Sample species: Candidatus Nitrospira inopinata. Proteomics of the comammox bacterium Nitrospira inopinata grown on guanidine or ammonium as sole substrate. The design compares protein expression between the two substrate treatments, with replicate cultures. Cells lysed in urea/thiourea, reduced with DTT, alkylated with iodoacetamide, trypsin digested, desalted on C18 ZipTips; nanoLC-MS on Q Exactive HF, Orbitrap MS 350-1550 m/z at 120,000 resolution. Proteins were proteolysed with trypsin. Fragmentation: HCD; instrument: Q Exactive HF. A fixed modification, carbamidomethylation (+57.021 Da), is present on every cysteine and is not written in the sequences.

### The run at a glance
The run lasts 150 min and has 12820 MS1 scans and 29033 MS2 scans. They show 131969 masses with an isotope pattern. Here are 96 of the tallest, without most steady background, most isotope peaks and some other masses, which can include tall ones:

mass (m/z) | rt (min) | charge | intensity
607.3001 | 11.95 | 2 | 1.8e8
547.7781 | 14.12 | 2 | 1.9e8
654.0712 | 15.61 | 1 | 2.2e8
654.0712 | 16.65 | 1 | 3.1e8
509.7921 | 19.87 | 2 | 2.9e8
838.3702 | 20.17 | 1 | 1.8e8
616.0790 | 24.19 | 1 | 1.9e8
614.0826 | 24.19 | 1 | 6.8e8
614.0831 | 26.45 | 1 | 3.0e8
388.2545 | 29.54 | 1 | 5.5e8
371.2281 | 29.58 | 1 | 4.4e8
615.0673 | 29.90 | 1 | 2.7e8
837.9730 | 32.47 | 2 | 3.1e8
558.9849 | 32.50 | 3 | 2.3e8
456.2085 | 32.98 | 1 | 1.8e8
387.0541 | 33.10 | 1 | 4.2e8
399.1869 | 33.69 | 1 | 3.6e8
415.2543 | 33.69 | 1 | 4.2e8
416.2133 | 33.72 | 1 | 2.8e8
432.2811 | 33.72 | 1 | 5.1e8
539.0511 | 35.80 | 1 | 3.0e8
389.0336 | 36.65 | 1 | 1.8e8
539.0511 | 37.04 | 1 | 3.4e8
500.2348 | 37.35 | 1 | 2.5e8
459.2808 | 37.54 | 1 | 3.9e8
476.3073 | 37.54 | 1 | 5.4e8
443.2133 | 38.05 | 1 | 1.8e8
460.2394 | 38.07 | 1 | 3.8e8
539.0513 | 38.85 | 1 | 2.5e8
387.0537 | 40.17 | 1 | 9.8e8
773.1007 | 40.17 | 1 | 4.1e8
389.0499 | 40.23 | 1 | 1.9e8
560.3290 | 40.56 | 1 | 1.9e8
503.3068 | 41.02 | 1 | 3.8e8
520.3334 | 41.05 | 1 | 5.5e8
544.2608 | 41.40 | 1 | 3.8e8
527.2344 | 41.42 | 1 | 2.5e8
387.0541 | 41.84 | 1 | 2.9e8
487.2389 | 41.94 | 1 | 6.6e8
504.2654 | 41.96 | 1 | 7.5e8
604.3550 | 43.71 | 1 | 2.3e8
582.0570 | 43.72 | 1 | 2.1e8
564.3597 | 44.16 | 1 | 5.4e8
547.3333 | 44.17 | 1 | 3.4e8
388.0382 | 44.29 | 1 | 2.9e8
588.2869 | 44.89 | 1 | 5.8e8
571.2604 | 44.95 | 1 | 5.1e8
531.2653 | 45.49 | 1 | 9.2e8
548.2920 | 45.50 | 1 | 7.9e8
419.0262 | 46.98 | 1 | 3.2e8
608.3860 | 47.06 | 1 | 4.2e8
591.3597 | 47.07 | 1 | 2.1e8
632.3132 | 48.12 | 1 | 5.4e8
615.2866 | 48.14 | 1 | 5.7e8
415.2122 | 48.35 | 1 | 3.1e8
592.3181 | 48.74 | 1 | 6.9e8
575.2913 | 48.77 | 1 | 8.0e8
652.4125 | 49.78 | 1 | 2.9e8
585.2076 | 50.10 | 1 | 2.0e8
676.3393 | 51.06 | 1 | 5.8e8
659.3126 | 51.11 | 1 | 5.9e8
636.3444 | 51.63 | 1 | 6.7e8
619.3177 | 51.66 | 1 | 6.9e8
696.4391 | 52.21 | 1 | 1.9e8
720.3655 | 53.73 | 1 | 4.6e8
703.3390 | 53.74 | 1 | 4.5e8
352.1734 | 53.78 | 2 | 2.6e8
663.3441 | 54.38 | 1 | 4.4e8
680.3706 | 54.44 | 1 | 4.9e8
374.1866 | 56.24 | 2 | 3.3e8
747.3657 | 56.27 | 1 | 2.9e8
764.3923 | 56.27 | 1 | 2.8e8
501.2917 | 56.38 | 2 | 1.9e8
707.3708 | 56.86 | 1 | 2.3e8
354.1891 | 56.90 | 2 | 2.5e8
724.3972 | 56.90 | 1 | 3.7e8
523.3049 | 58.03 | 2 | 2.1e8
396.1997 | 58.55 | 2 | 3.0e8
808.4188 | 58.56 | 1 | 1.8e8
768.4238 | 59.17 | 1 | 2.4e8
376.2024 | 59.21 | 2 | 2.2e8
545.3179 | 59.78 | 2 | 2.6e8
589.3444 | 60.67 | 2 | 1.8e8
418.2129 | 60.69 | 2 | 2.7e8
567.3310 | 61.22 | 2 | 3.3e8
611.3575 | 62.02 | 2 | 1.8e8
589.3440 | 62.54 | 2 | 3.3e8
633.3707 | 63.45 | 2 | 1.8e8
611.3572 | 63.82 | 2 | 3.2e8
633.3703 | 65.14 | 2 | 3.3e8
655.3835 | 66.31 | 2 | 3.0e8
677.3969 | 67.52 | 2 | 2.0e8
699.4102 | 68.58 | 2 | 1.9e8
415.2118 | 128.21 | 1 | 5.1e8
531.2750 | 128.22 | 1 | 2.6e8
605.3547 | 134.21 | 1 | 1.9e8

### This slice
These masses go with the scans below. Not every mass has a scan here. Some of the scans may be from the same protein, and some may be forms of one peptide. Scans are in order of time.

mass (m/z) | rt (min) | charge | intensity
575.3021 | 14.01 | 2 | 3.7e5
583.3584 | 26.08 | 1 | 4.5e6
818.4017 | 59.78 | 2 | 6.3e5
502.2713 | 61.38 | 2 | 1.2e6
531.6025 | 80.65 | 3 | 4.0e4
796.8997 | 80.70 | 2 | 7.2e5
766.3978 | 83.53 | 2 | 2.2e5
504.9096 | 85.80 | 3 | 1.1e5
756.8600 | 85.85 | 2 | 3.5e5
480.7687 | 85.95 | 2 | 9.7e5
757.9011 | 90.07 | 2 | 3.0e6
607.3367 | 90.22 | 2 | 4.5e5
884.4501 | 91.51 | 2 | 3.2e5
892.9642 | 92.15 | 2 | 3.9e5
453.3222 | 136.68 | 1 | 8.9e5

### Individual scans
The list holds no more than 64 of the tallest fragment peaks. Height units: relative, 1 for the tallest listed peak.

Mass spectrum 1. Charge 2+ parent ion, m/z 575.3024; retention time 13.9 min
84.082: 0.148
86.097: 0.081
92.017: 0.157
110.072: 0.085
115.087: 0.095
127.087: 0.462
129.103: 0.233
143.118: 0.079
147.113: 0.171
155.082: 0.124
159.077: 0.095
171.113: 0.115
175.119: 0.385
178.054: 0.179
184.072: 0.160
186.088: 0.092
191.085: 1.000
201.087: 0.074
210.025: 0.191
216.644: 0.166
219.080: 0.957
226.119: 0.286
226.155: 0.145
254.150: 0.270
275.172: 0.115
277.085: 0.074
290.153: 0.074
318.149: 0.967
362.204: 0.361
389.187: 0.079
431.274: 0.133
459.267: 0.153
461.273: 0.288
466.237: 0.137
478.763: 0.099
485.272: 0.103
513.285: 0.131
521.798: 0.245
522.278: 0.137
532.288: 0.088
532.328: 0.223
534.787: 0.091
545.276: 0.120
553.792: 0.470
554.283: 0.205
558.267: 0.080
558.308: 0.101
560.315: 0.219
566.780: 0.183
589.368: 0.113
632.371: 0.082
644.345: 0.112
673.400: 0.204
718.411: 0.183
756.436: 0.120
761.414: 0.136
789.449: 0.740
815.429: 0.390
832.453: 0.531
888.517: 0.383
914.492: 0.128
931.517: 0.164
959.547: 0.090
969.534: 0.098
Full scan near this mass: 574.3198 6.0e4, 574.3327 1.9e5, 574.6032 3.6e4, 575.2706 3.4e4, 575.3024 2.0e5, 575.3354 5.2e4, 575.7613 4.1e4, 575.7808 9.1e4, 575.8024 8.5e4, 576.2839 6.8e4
Best hit: M(+15.99)AVAEK(+43.01)VSGAK
Estimated probability: 0.90
Other possibilities: -
What each peak is: 84.082 is immonium K-NH3, 129.103 is y1-H2O, 147.113 is y1, 155.082 is b2-CH4SO, 191.085 is a2, 219.080 is b2, 254.150 is b3-CH4SO, 275.172 is y3, 290.153 is a3, 318.149 is b3, 362.204 is y4, 389.187 is b4, 461.273 is y5, 632.371 is y6, 761.414 is y7, 815.429 is y8-NH3, 832.453 is y8, 914.492 is y9-NH3, 931.517 is y9

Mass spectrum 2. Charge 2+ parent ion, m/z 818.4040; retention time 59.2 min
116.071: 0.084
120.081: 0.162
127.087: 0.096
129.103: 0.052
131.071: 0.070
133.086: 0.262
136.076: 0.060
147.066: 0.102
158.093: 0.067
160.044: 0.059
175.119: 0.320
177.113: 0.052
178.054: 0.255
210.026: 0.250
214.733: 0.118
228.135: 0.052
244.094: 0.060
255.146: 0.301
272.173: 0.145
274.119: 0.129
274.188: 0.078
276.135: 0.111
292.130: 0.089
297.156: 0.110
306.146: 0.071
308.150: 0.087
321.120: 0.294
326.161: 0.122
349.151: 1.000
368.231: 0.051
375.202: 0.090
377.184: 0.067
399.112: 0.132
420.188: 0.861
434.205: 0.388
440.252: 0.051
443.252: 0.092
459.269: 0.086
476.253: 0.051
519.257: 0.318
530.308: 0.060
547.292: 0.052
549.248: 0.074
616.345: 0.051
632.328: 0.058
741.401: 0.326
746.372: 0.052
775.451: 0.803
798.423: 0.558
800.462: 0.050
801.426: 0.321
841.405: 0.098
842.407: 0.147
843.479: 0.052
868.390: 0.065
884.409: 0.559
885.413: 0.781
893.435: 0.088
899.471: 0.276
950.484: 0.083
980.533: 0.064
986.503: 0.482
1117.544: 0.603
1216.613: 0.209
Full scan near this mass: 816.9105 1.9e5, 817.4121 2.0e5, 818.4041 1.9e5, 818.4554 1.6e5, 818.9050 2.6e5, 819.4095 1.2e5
Best hit: (+43.01)-TFGAVMSTGPNAGQVR
Estimated probability: 0.90
Other possibilities: -
What each peak is: 120.081 is immonium F, 158.093 is y1-NH3, 175.119 is y1, 228.135 is int QV, 274.119 is b2-H2O, 274.188 is y2, 276.135 is int FGA, 292.130 is b2, 349.151 is b3, 375.202 is int FGAV, 420.188 is b4, 459.269 is y4, 519.257 is b5, 530.308 is y5, 741.401 is y7, 746.372 is y15++, 798.423 is y8, 899.471 is y9, 986.503 is y10, 1117.544 is y11, 1216.613 is y12

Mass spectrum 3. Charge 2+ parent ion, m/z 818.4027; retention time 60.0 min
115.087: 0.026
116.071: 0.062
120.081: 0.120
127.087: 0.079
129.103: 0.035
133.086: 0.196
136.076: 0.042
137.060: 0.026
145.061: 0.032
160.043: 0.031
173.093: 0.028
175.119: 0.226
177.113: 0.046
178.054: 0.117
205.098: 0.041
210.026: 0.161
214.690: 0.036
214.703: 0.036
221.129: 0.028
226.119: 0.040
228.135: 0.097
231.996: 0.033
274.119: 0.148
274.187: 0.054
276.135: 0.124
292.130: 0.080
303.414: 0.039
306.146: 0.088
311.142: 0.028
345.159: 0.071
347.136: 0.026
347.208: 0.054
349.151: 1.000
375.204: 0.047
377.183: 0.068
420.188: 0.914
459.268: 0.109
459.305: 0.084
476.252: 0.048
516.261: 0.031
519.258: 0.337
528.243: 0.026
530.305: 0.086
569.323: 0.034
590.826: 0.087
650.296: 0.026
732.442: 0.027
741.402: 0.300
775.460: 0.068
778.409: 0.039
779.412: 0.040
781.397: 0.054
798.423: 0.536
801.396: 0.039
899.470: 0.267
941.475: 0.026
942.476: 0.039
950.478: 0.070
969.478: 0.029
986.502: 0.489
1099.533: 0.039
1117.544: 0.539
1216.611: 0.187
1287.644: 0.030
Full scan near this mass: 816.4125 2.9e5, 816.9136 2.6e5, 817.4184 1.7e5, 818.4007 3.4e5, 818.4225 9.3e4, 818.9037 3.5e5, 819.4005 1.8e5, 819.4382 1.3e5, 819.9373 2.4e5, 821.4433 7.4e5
The same precursor as scan 2. Recurring here: that scan's y4, y5, y7, y8, y9, y10, y11 and y12.
Best hit: (+43.01)-TFGAVMSTGPNAGQVR
Estimated probability: 0.90
Other possibilities: -
What each peak is: 120.081 is immonium F, 145.061 is b1, 175.119 is y1, 205.098 is int FG, 228.135 is int QV, 274.119 is b2-H2O, 274.187 is y2, 276.135 is int FGA, 292.130 is b2, 349.151 is b3, 375.204 is int FGAV, 420.188 is b4, 459.268 is y4, 519.258 is b5, 530.305 is y5, 650.296 is b6, 741.402 is y7, 781.397 is y8-NH3, 798.423 is y8, 899.470 is y9, 969.478 is y10-NH3, 986.502 is y10, 1099.533 is y11-H2O, 1117.544 is y11, 1216.611 is y12, 1287.644 is y13

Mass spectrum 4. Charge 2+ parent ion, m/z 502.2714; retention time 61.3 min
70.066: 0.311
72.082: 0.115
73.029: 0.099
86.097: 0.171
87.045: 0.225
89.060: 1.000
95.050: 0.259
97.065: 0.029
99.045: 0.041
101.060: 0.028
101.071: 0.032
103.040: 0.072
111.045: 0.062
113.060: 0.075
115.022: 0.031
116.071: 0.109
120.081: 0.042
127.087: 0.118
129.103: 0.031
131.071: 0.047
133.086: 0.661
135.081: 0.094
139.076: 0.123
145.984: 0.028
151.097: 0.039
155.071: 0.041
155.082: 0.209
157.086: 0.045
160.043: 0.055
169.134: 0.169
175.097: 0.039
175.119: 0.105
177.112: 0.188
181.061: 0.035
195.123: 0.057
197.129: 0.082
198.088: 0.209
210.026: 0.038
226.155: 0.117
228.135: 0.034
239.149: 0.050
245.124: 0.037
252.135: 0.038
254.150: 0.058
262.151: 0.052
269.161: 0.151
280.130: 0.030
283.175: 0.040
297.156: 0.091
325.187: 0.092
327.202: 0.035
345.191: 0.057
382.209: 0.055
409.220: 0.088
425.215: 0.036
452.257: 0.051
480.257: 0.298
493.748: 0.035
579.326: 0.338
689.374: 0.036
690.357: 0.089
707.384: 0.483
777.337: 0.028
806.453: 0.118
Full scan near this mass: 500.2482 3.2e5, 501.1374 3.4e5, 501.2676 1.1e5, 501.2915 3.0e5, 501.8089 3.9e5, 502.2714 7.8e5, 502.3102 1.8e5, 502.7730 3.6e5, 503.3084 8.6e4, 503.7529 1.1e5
Best hit: (+43.01)-GPVQVAFSR
Estimated probability: 0.85
Other possibilities: -
What each peak is: 70.066 is immonium P, 72.082 is immonium V, 101.071 is immonium Q, 120.081 is immonium F, 175.119 is y1, 198.088 is b2, 245.124 is y2-NH3, 262.151 is y2, 269.161 is a3, 297.156 is b3, 325.187 is int PVQ, 327.202 is int VQV, 345.191 is y6-H2O++, 409.220 is y3, 425.215 is b4, 452.257 is y8++, 480.257 is y4, 579.326 is y5, 689.374 is y6-H2O, 690.357 is y6-NH3, 707.384 is y6, 806.453 is y7

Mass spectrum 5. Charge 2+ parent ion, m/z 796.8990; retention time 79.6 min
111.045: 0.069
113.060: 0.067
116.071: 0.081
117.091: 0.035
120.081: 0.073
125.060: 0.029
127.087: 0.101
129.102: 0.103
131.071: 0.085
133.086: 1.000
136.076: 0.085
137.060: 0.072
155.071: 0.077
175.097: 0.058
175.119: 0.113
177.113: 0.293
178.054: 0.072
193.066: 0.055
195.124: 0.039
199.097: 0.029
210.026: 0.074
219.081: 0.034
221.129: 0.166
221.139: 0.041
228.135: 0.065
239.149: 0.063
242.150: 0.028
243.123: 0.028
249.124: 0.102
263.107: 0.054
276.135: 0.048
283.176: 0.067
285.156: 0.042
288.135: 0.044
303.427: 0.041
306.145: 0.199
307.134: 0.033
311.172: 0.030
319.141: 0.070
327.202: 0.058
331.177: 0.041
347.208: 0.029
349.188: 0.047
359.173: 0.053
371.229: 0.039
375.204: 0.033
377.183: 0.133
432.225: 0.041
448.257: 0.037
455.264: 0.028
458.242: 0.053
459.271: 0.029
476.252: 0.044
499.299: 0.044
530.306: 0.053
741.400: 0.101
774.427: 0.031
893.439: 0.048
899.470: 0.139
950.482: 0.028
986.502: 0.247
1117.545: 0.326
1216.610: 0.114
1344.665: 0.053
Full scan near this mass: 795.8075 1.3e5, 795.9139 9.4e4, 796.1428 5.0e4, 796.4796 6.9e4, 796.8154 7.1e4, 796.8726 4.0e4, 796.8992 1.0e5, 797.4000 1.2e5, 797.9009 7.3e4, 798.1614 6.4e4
Against scan 3, this peptide measures about 43.01 Da lighter. Shared peaks include that scan's y1, y4, y5, y7, y9, y10, y11 and y12. Moved by the same mass: scan 3's b2 to 249.124, b3 to 306.145, b4 to 377.183, b5 to 476.252.
Best hit: TFGAVMSTGPNAGQVR
Estimated probability: 0.99
Other possibilities: -
What each peak is: 120.081 is immonium F, 175.119 is y1, 221.129 is a2, 228.135 is int GAV, 249.124 is b2, 276.135 is int FGA, 285.156 is int GQV, 288.135 is b3-H2O, 306.145 is b3, 349.188 is a4, 359.173 is b4-H2O, 375.204 is int FGAV, 377.183 is b4, 448.257 is a5, 458.242 is b5-H2O, 459.271 is y4, 476.252 is b5, 530.306 is y5, 741.400 is y7, 899.470 is y9, 986.502 is y10, 1117.545 is y11, 1216.610 is y12, 1344.665 is y14

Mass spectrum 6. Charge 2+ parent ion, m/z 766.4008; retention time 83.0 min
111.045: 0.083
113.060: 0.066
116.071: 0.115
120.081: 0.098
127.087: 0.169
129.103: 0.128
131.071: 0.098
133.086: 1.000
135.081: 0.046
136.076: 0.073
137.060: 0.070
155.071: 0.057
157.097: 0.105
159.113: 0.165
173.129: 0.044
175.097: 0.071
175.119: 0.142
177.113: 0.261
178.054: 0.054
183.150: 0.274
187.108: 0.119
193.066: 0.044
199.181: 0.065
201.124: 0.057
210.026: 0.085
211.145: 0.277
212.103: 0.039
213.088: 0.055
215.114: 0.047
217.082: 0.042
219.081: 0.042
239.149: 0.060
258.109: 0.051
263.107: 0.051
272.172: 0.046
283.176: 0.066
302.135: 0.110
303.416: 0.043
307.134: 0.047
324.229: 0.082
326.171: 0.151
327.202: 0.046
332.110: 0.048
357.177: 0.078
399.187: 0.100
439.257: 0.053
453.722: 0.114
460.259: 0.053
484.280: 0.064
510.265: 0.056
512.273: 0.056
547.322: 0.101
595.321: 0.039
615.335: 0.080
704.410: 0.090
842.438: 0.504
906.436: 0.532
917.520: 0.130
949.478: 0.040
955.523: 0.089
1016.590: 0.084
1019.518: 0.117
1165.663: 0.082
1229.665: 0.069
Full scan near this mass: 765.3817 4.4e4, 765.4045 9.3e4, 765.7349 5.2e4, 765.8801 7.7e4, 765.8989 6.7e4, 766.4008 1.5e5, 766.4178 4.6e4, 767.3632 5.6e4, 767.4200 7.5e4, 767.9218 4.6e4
Best hit: SVDPILPM(+15.99)DASITR at M+1
Estimated probability: 0.98
Other possibilities: -
What each peak is: 159.113 is a2, 175.119 is y1, 187.108 is b2, 302.135 is b3, 324.229 is int PIL, 326.171 is int DPI, 399.187 is b4, 439.257 is int DPIL, 453.722 is y8++, 484.280 is a5, 510.265 is y9++, 512.273 is b5, 547.322 is y5, 615.335 is y11++, 842.438 is y8-CH4SO, 906.436 is y8, 955.523 is y9-CH4SO, 1019.518 is y9, 1165.663 is y11-CH4SO, 1229.665 is y11

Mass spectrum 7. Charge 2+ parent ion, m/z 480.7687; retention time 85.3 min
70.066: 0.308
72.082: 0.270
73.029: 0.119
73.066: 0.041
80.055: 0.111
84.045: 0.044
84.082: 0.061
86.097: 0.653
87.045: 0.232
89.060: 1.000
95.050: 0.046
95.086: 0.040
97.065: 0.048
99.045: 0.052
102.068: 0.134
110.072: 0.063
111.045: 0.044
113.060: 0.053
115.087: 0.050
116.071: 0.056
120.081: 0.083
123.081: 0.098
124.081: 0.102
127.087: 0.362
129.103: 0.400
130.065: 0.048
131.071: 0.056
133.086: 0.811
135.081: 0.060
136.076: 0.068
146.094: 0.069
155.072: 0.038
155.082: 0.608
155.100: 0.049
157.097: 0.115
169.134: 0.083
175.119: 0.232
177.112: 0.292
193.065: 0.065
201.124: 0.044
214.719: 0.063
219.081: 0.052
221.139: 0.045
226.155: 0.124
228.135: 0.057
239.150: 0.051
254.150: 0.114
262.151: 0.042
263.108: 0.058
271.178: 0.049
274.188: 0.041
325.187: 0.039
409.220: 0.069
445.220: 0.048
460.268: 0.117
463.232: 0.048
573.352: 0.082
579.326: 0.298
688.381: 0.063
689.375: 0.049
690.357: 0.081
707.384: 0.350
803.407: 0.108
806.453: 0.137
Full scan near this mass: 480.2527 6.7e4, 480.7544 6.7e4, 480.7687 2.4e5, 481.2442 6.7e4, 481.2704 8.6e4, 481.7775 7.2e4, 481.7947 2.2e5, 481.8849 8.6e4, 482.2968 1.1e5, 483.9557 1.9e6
Against scan 4, this peptide measures about 43.01 Da lighter. Shared peaks include that scan's y1, y2, y3, y5, y6 and y7. Shifted by that mass: scan 4's b2 to 155.082, b3 to 254.150.
Best hit: GPVQVAFSR
Estimated probability: 0.99
Other possibilities: -
What each peak is: 70.066 is immonium P, 72.082 is immonium V, 84.045 is immonium Q-NH3, 120.081 is immonium F, 127.087 is a2, 155.082 is b2, 175.119 is y1, 226.155 is a3, 254.150 is b3, 262.151 is y2, 325.187 is int PVQ, 409.220 is y3, 463.232 is y4-NH3, 579.326 is y5, 689.375 is y6-H2O, 690.357 is y6-NH3, 707.384 is y6, 806.453 is y7

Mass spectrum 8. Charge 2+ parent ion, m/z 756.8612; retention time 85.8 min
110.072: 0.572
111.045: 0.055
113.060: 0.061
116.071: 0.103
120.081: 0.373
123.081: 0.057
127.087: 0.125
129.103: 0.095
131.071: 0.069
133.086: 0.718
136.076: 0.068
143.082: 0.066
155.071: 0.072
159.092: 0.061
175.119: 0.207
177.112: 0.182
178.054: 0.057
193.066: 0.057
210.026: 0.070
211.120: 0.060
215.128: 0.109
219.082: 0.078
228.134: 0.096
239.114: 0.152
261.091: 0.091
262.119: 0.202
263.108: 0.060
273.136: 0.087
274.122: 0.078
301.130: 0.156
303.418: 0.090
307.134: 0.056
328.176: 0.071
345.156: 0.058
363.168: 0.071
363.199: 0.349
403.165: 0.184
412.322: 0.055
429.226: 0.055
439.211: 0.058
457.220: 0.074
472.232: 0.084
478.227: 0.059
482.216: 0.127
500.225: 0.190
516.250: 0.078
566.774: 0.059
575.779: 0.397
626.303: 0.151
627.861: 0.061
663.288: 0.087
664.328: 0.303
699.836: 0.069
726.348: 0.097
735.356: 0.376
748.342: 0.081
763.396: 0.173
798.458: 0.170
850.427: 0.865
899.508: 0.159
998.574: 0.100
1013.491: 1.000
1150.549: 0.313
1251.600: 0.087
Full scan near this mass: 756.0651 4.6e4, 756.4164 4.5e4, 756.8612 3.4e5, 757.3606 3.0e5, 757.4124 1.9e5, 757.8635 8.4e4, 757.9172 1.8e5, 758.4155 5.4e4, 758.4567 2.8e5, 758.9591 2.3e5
Best hit: (+43.01)-AFTHYSVSVDSTR
Estimated probability: 0.85
Other possibilities: -
What each peak is: 110.072 is immonium H, 120.081 is immonium F, 136.076 is immonium Y, 175.119 is y1, 211.120 is int TH-CO, 239.114 is int TH, 262.119 is b2, 273.136 is int HY-CO, 301.130 is int HY, 345.156 is b3-H2O, 363.168 is b3, 363.199 is y3, 472.232 is a4, 478.227 is y4, 482.216 is b4-H2O, 500.225 is b4, 566.774 is y10-H2O++, 575.779 is y10++, 626.303 is y11++, 663.288 is b5, 664.328 is y6, 699.836 is y12++, 748.342 is prec-NH3++, 763.396 is y7, 850.427 is y8, 1013.491 is y9, 1150.549 is y10, 1251.600 is y11

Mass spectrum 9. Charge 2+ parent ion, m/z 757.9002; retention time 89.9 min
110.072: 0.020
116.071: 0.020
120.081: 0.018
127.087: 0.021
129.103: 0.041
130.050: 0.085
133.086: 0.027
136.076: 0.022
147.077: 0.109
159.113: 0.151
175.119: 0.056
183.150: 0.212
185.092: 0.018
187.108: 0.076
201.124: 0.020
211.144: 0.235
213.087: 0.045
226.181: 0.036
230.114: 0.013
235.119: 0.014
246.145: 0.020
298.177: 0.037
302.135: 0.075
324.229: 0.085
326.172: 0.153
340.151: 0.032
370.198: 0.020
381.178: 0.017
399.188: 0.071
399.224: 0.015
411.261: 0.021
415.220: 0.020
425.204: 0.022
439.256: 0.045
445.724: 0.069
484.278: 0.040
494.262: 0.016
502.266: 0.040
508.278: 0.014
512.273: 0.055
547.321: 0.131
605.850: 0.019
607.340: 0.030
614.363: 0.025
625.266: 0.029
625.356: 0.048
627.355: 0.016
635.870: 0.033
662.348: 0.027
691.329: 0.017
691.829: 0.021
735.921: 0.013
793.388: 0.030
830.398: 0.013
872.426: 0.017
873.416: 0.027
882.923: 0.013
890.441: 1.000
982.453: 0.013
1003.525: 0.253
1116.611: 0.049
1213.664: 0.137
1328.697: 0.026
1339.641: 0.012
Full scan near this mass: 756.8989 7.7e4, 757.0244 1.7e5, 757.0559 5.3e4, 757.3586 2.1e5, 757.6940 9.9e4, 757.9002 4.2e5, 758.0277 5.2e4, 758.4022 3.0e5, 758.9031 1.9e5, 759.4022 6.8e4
Best hit: SVDPILPMDASITR
Estimated probability: 0.99
Other possibilities: -
What each peak is: 159.113 is a2, 175.119 is y1, 183.150 is int PI-CO, 185.092 is int DP-CO, 187.108 is b2, 201.124 is int SI, 211.144 is int PI, 213.087 is int DP, 302.135 is b3, 324.229 is int PIL, 326.172 is int DPI, 381.178 is b4-H2O, 399.188 is b4, 439.256 is int DPIL, 445.724 is y8++, 484.278 is a5, 494.262 is b5-H2O, 502.266 is y9++, 512.273 is b5, 547.321 is y5, 607.340 is y11++, 625.356 is b6, 662.348 is y6, 793.388 is y7, 872.426 is y8-H2O, 873.416 is y8-NH3, 890.441 is y8, 1003.525 is y9, 1116.611 is y10, 1213.664 is y11, 1328.697 is y12

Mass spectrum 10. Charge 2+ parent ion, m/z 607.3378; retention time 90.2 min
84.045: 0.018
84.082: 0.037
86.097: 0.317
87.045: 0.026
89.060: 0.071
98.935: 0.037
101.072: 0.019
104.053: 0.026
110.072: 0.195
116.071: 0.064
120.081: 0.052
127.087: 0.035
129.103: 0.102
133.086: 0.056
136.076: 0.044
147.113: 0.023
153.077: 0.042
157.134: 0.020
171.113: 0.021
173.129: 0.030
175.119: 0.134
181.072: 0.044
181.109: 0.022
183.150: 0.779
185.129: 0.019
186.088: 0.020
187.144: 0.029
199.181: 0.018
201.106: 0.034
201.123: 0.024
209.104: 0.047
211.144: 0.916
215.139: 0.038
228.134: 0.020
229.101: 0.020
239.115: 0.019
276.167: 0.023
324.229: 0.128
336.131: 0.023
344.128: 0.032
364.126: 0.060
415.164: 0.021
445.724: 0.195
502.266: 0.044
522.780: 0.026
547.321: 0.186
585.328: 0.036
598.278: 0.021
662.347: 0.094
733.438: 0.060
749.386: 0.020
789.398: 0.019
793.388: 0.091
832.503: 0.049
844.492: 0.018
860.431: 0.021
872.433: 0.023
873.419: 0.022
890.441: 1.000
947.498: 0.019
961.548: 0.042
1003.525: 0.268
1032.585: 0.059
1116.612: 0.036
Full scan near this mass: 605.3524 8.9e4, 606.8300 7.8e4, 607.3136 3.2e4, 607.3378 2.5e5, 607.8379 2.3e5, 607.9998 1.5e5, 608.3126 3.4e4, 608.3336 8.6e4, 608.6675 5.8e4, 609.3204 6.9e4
Relative to scan 9, the neutral mass is about 301.12 Da lighter. The peaks in common include that scan's y5, y6, y7, y8, y8++, y9, y9++ and y10. Shifted by that mass: scan 9's b5 to 211.144 (b2 here), b6 to 324.229 (b3 here).
Best hit: PILPMDASITR
Estimated probability: 0.99
Other possibilities: -
What each peak is: 86.097 is immonium L/I, 104.053 is immonium M, 173.129 is int SI-CO, 175.119 is y1, 183.150 is a2, 187.144 is int IT-CO, 201.106 is int PM-CO, 201.123 is int SI, 211.144 is b2, 215.139 is int IT, 229.101 is int PM, 276.167 is y2, 324.229 is b3, 344.128 is int PMD, 415.164 is int PMDA, 445.724 is y8++, 502.266 is y9++, 547.321 is y5, 662.347 is y6, 793.388 is y7, 872.433 is y8-H2O, 873.419 is y8-NH3, 890.441 is y8, 1003.525 is y9, 1116.612 is y10

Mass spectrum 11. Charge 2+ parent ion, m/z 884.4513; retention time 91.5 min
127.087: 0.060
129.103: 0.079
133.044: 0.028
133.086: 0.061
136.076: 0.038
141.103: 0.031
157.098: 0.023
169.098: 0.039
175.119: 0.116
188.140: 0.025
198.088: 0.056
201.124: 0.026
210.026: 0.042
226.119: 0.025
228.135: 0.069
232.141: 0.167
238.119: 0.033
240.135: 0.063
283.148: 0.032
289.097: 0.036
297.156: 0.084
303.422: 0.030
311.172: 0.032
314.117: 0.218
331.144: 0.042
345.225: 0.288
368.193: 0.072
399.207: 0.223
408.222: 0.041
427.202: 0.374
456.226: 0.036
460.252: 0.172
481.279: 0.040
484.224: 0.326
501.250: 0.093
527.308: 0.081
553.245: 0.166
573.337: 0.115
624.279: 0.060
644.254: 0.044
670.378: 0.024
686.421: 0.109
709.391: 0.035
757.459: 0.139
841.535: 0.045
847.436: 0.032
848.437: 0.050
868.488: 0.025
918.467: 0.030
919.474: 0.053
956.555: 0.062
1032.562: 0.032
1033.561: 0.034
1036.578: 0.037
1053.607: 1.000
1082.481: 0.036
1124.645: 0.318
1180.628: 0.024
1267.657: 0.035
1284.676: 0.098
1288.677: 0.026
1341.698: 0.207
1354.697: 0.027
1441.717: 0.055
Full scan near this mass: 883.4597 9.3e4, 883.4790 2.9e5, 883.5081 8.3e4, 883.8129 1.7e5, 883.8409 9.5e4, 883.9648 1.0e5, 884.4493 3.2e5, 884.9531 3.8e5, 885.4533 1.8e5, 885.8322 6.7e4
Best hit: (-17.03)-QAMLGCAPAQALLDLGR
Estimated probability: 0.99
Other possibilities: -
What each peak is: 133.044 is immonium C(cam), 141.103 is int AP-CO, 169.098 is int AP, 175.119 is y1, 232.141 is y2, 240.135 is int APA, 289.097 is int GCA, 297.156 is int PAQ, 314.117 is b3, 331.144 is int LGC, 345.225 is y3, 368.193 is int APAQ, 399.207 is a4, 427.202 is b4, 456.226 is a5, 460.252 is y4, 481.279 is int PAQAL, 484.224 is b5, 527.308 is y10++, 573.337 is y5, 644.254 is b6, 686.421 is y6, 757.459 is y7, 868.488 is y8-NH3, 956.555 is y9, 1036.578 is y10-NH3, 1053.607 is y10, 1082.481 is b11, 1124.645 is y11, 1267.657 is y12-NH3, 1284.676 is y12, 1341.698 is y13

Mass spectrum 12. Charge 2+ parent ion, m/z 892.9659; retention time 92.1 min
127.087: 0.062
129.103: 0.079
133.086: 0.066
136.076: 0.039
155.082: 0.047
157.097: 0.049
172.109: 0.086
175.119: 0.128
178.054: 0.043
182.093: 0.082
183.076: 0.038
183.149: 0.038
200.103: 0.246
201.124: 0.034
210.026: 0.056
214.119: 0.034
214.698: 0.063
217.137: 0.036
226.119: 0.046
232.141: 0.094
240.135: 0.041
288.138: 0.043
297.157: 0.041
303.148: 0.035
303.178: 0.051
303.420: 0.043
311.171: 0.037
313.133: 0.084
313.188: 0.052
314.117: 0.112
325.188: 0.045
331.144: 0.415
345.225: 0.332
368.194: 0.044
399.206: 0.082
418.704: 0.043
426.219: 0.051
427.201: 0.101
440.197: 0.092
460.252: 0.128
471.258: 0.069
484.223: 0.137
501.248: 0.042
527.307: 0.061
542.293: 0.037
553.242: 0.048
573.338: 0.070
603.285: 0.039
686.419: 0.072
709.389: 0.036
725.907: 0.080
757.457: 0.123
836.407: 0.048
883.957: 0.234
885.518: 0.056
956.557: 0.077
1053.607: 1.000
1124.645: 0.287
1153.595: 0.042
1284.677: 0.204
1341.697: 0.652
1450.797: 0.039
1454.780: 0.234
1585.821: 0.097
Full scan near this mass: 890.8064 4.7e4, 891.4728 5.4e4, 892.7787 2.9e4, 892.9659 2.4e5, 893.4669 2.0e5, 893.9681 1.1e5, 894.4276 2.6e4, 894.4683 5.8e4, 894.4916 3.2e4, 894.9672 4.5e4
Against scan 11, the neutral mass is about 17.03 Da heavier. Shared peaks include that scan's y6, y7, y9, y10, y10++, y11, y12 and y13. Shifted by that mass: scan 11's b3 to 331.144, b5 to 501.248.
Best hit: QAMLGCAPAQALLDLGR
Estimated probability: 0.99
Other possibilities: -
What each peak is: 172.109 is a2, 175.119 is y1, 182.093 is b2-H2O, 183.076 is b2-NH3, 200.103 is b2, 232.141 is y2, 240.135 is int APA, 297.157 is int PAQ, 303.148 is a3, 313.133 is b3-H2O, 313.188 is int QAL, 314.117 is b3-NH3, 331.144 is b3, 345.225 is y3, 368.194 is int APAQ, 426.219 is b4-H2O, 427.201 is b4-NH3, 460.252 is y4, 484.223 is b5-NH3, 501.248 is b5, 527.307 is y10++, 573.338 is y5, 686.419 is y6, 757.457 is y7, 883.957 is prec-H2O++, 885.518 is y8, 956.557 is y9, 1053.607 is y10, 1124.645 is y11, 1284.677 is y12, 1341.697 is y13, 1454.780 is y14, 1585.821 is y15

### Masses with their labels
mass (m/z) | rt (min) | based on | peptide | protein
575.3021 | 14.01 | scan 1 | M(+15.99)AVAEK(+43.01)VSGAK | CRISPR-associated protein Csd2 (A0A0S4KSV4)
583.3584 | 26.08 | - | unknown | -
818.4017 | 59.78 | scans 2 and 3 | (+43.01)-TFGAVMSTGPNAGQVR | CRISPR-associated protein Csd2 (A0A0S4KSV4)
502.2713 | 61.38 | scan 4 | (+43.01)-GPVQVAFSR | CRISPR-associated protein Csd2 (A0A0S4KSV4)
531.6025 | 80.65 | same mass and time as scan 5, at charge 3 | TFGAVMSTGPNAGQVR | CRISPR-associated protein Csd2 (A0A0S4KSV4)
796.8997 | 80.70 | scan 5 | TFGAVMSTGPNAGQVR | CRISPR-associated protein Csd2 (A0A0S4KSV4)
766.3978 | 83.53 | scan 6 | SVDPILPM(+15.99)DASITR at M+1 | CRISPR-associated protein Csd2 (A0A0S4KSV4)
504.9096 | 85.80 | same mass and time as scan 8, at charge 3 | (+43.01)-AFTHYSVSVDSTR | CRISPR-associated protein Csd2 (A0A0S4KSV4)
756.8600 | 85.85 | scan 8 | (+43.01)-AFTHYSVSVDSTR | CRISPR-associated protein Csd2 (A0A0S4KSV4)
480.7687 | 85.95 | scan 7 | GPVQVAFSR | CRISPR-associated protein Csd2 (A0A0S4KSV4)
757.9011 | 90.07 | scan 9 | SVDPILPMDASITR | CRISPR-associated protein Csd2 (A0A0S4KSV4)
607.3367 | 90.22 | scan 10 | PILPMDASITR | CRISPR-associated protein Csd2 (A0A0S4KSV4)
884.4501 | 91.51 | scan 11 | (-17.03)-QAMLGCAPAQALLDLGR | CRISPR-associated protein Csd2 (A0A0S4KSV4)
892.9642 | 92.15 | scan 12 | QAMLGCAPAQALLDLGR | CRISPR-associated protein Csd2 (A0A0S4KSV4)
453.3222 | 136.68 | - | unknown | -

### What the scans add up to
- Scans 1, 2, 3, 4, 5, 6, 7, 8, 9, 10, 11 and 12: 7 peptides of CRISPR-associated protein Csd2 (NITINOP_2581, A0A0S4KSV4, Candidatus Nitrospira). These scans cover residues 115-164, 261-277 and 298-310 of its 332 residues.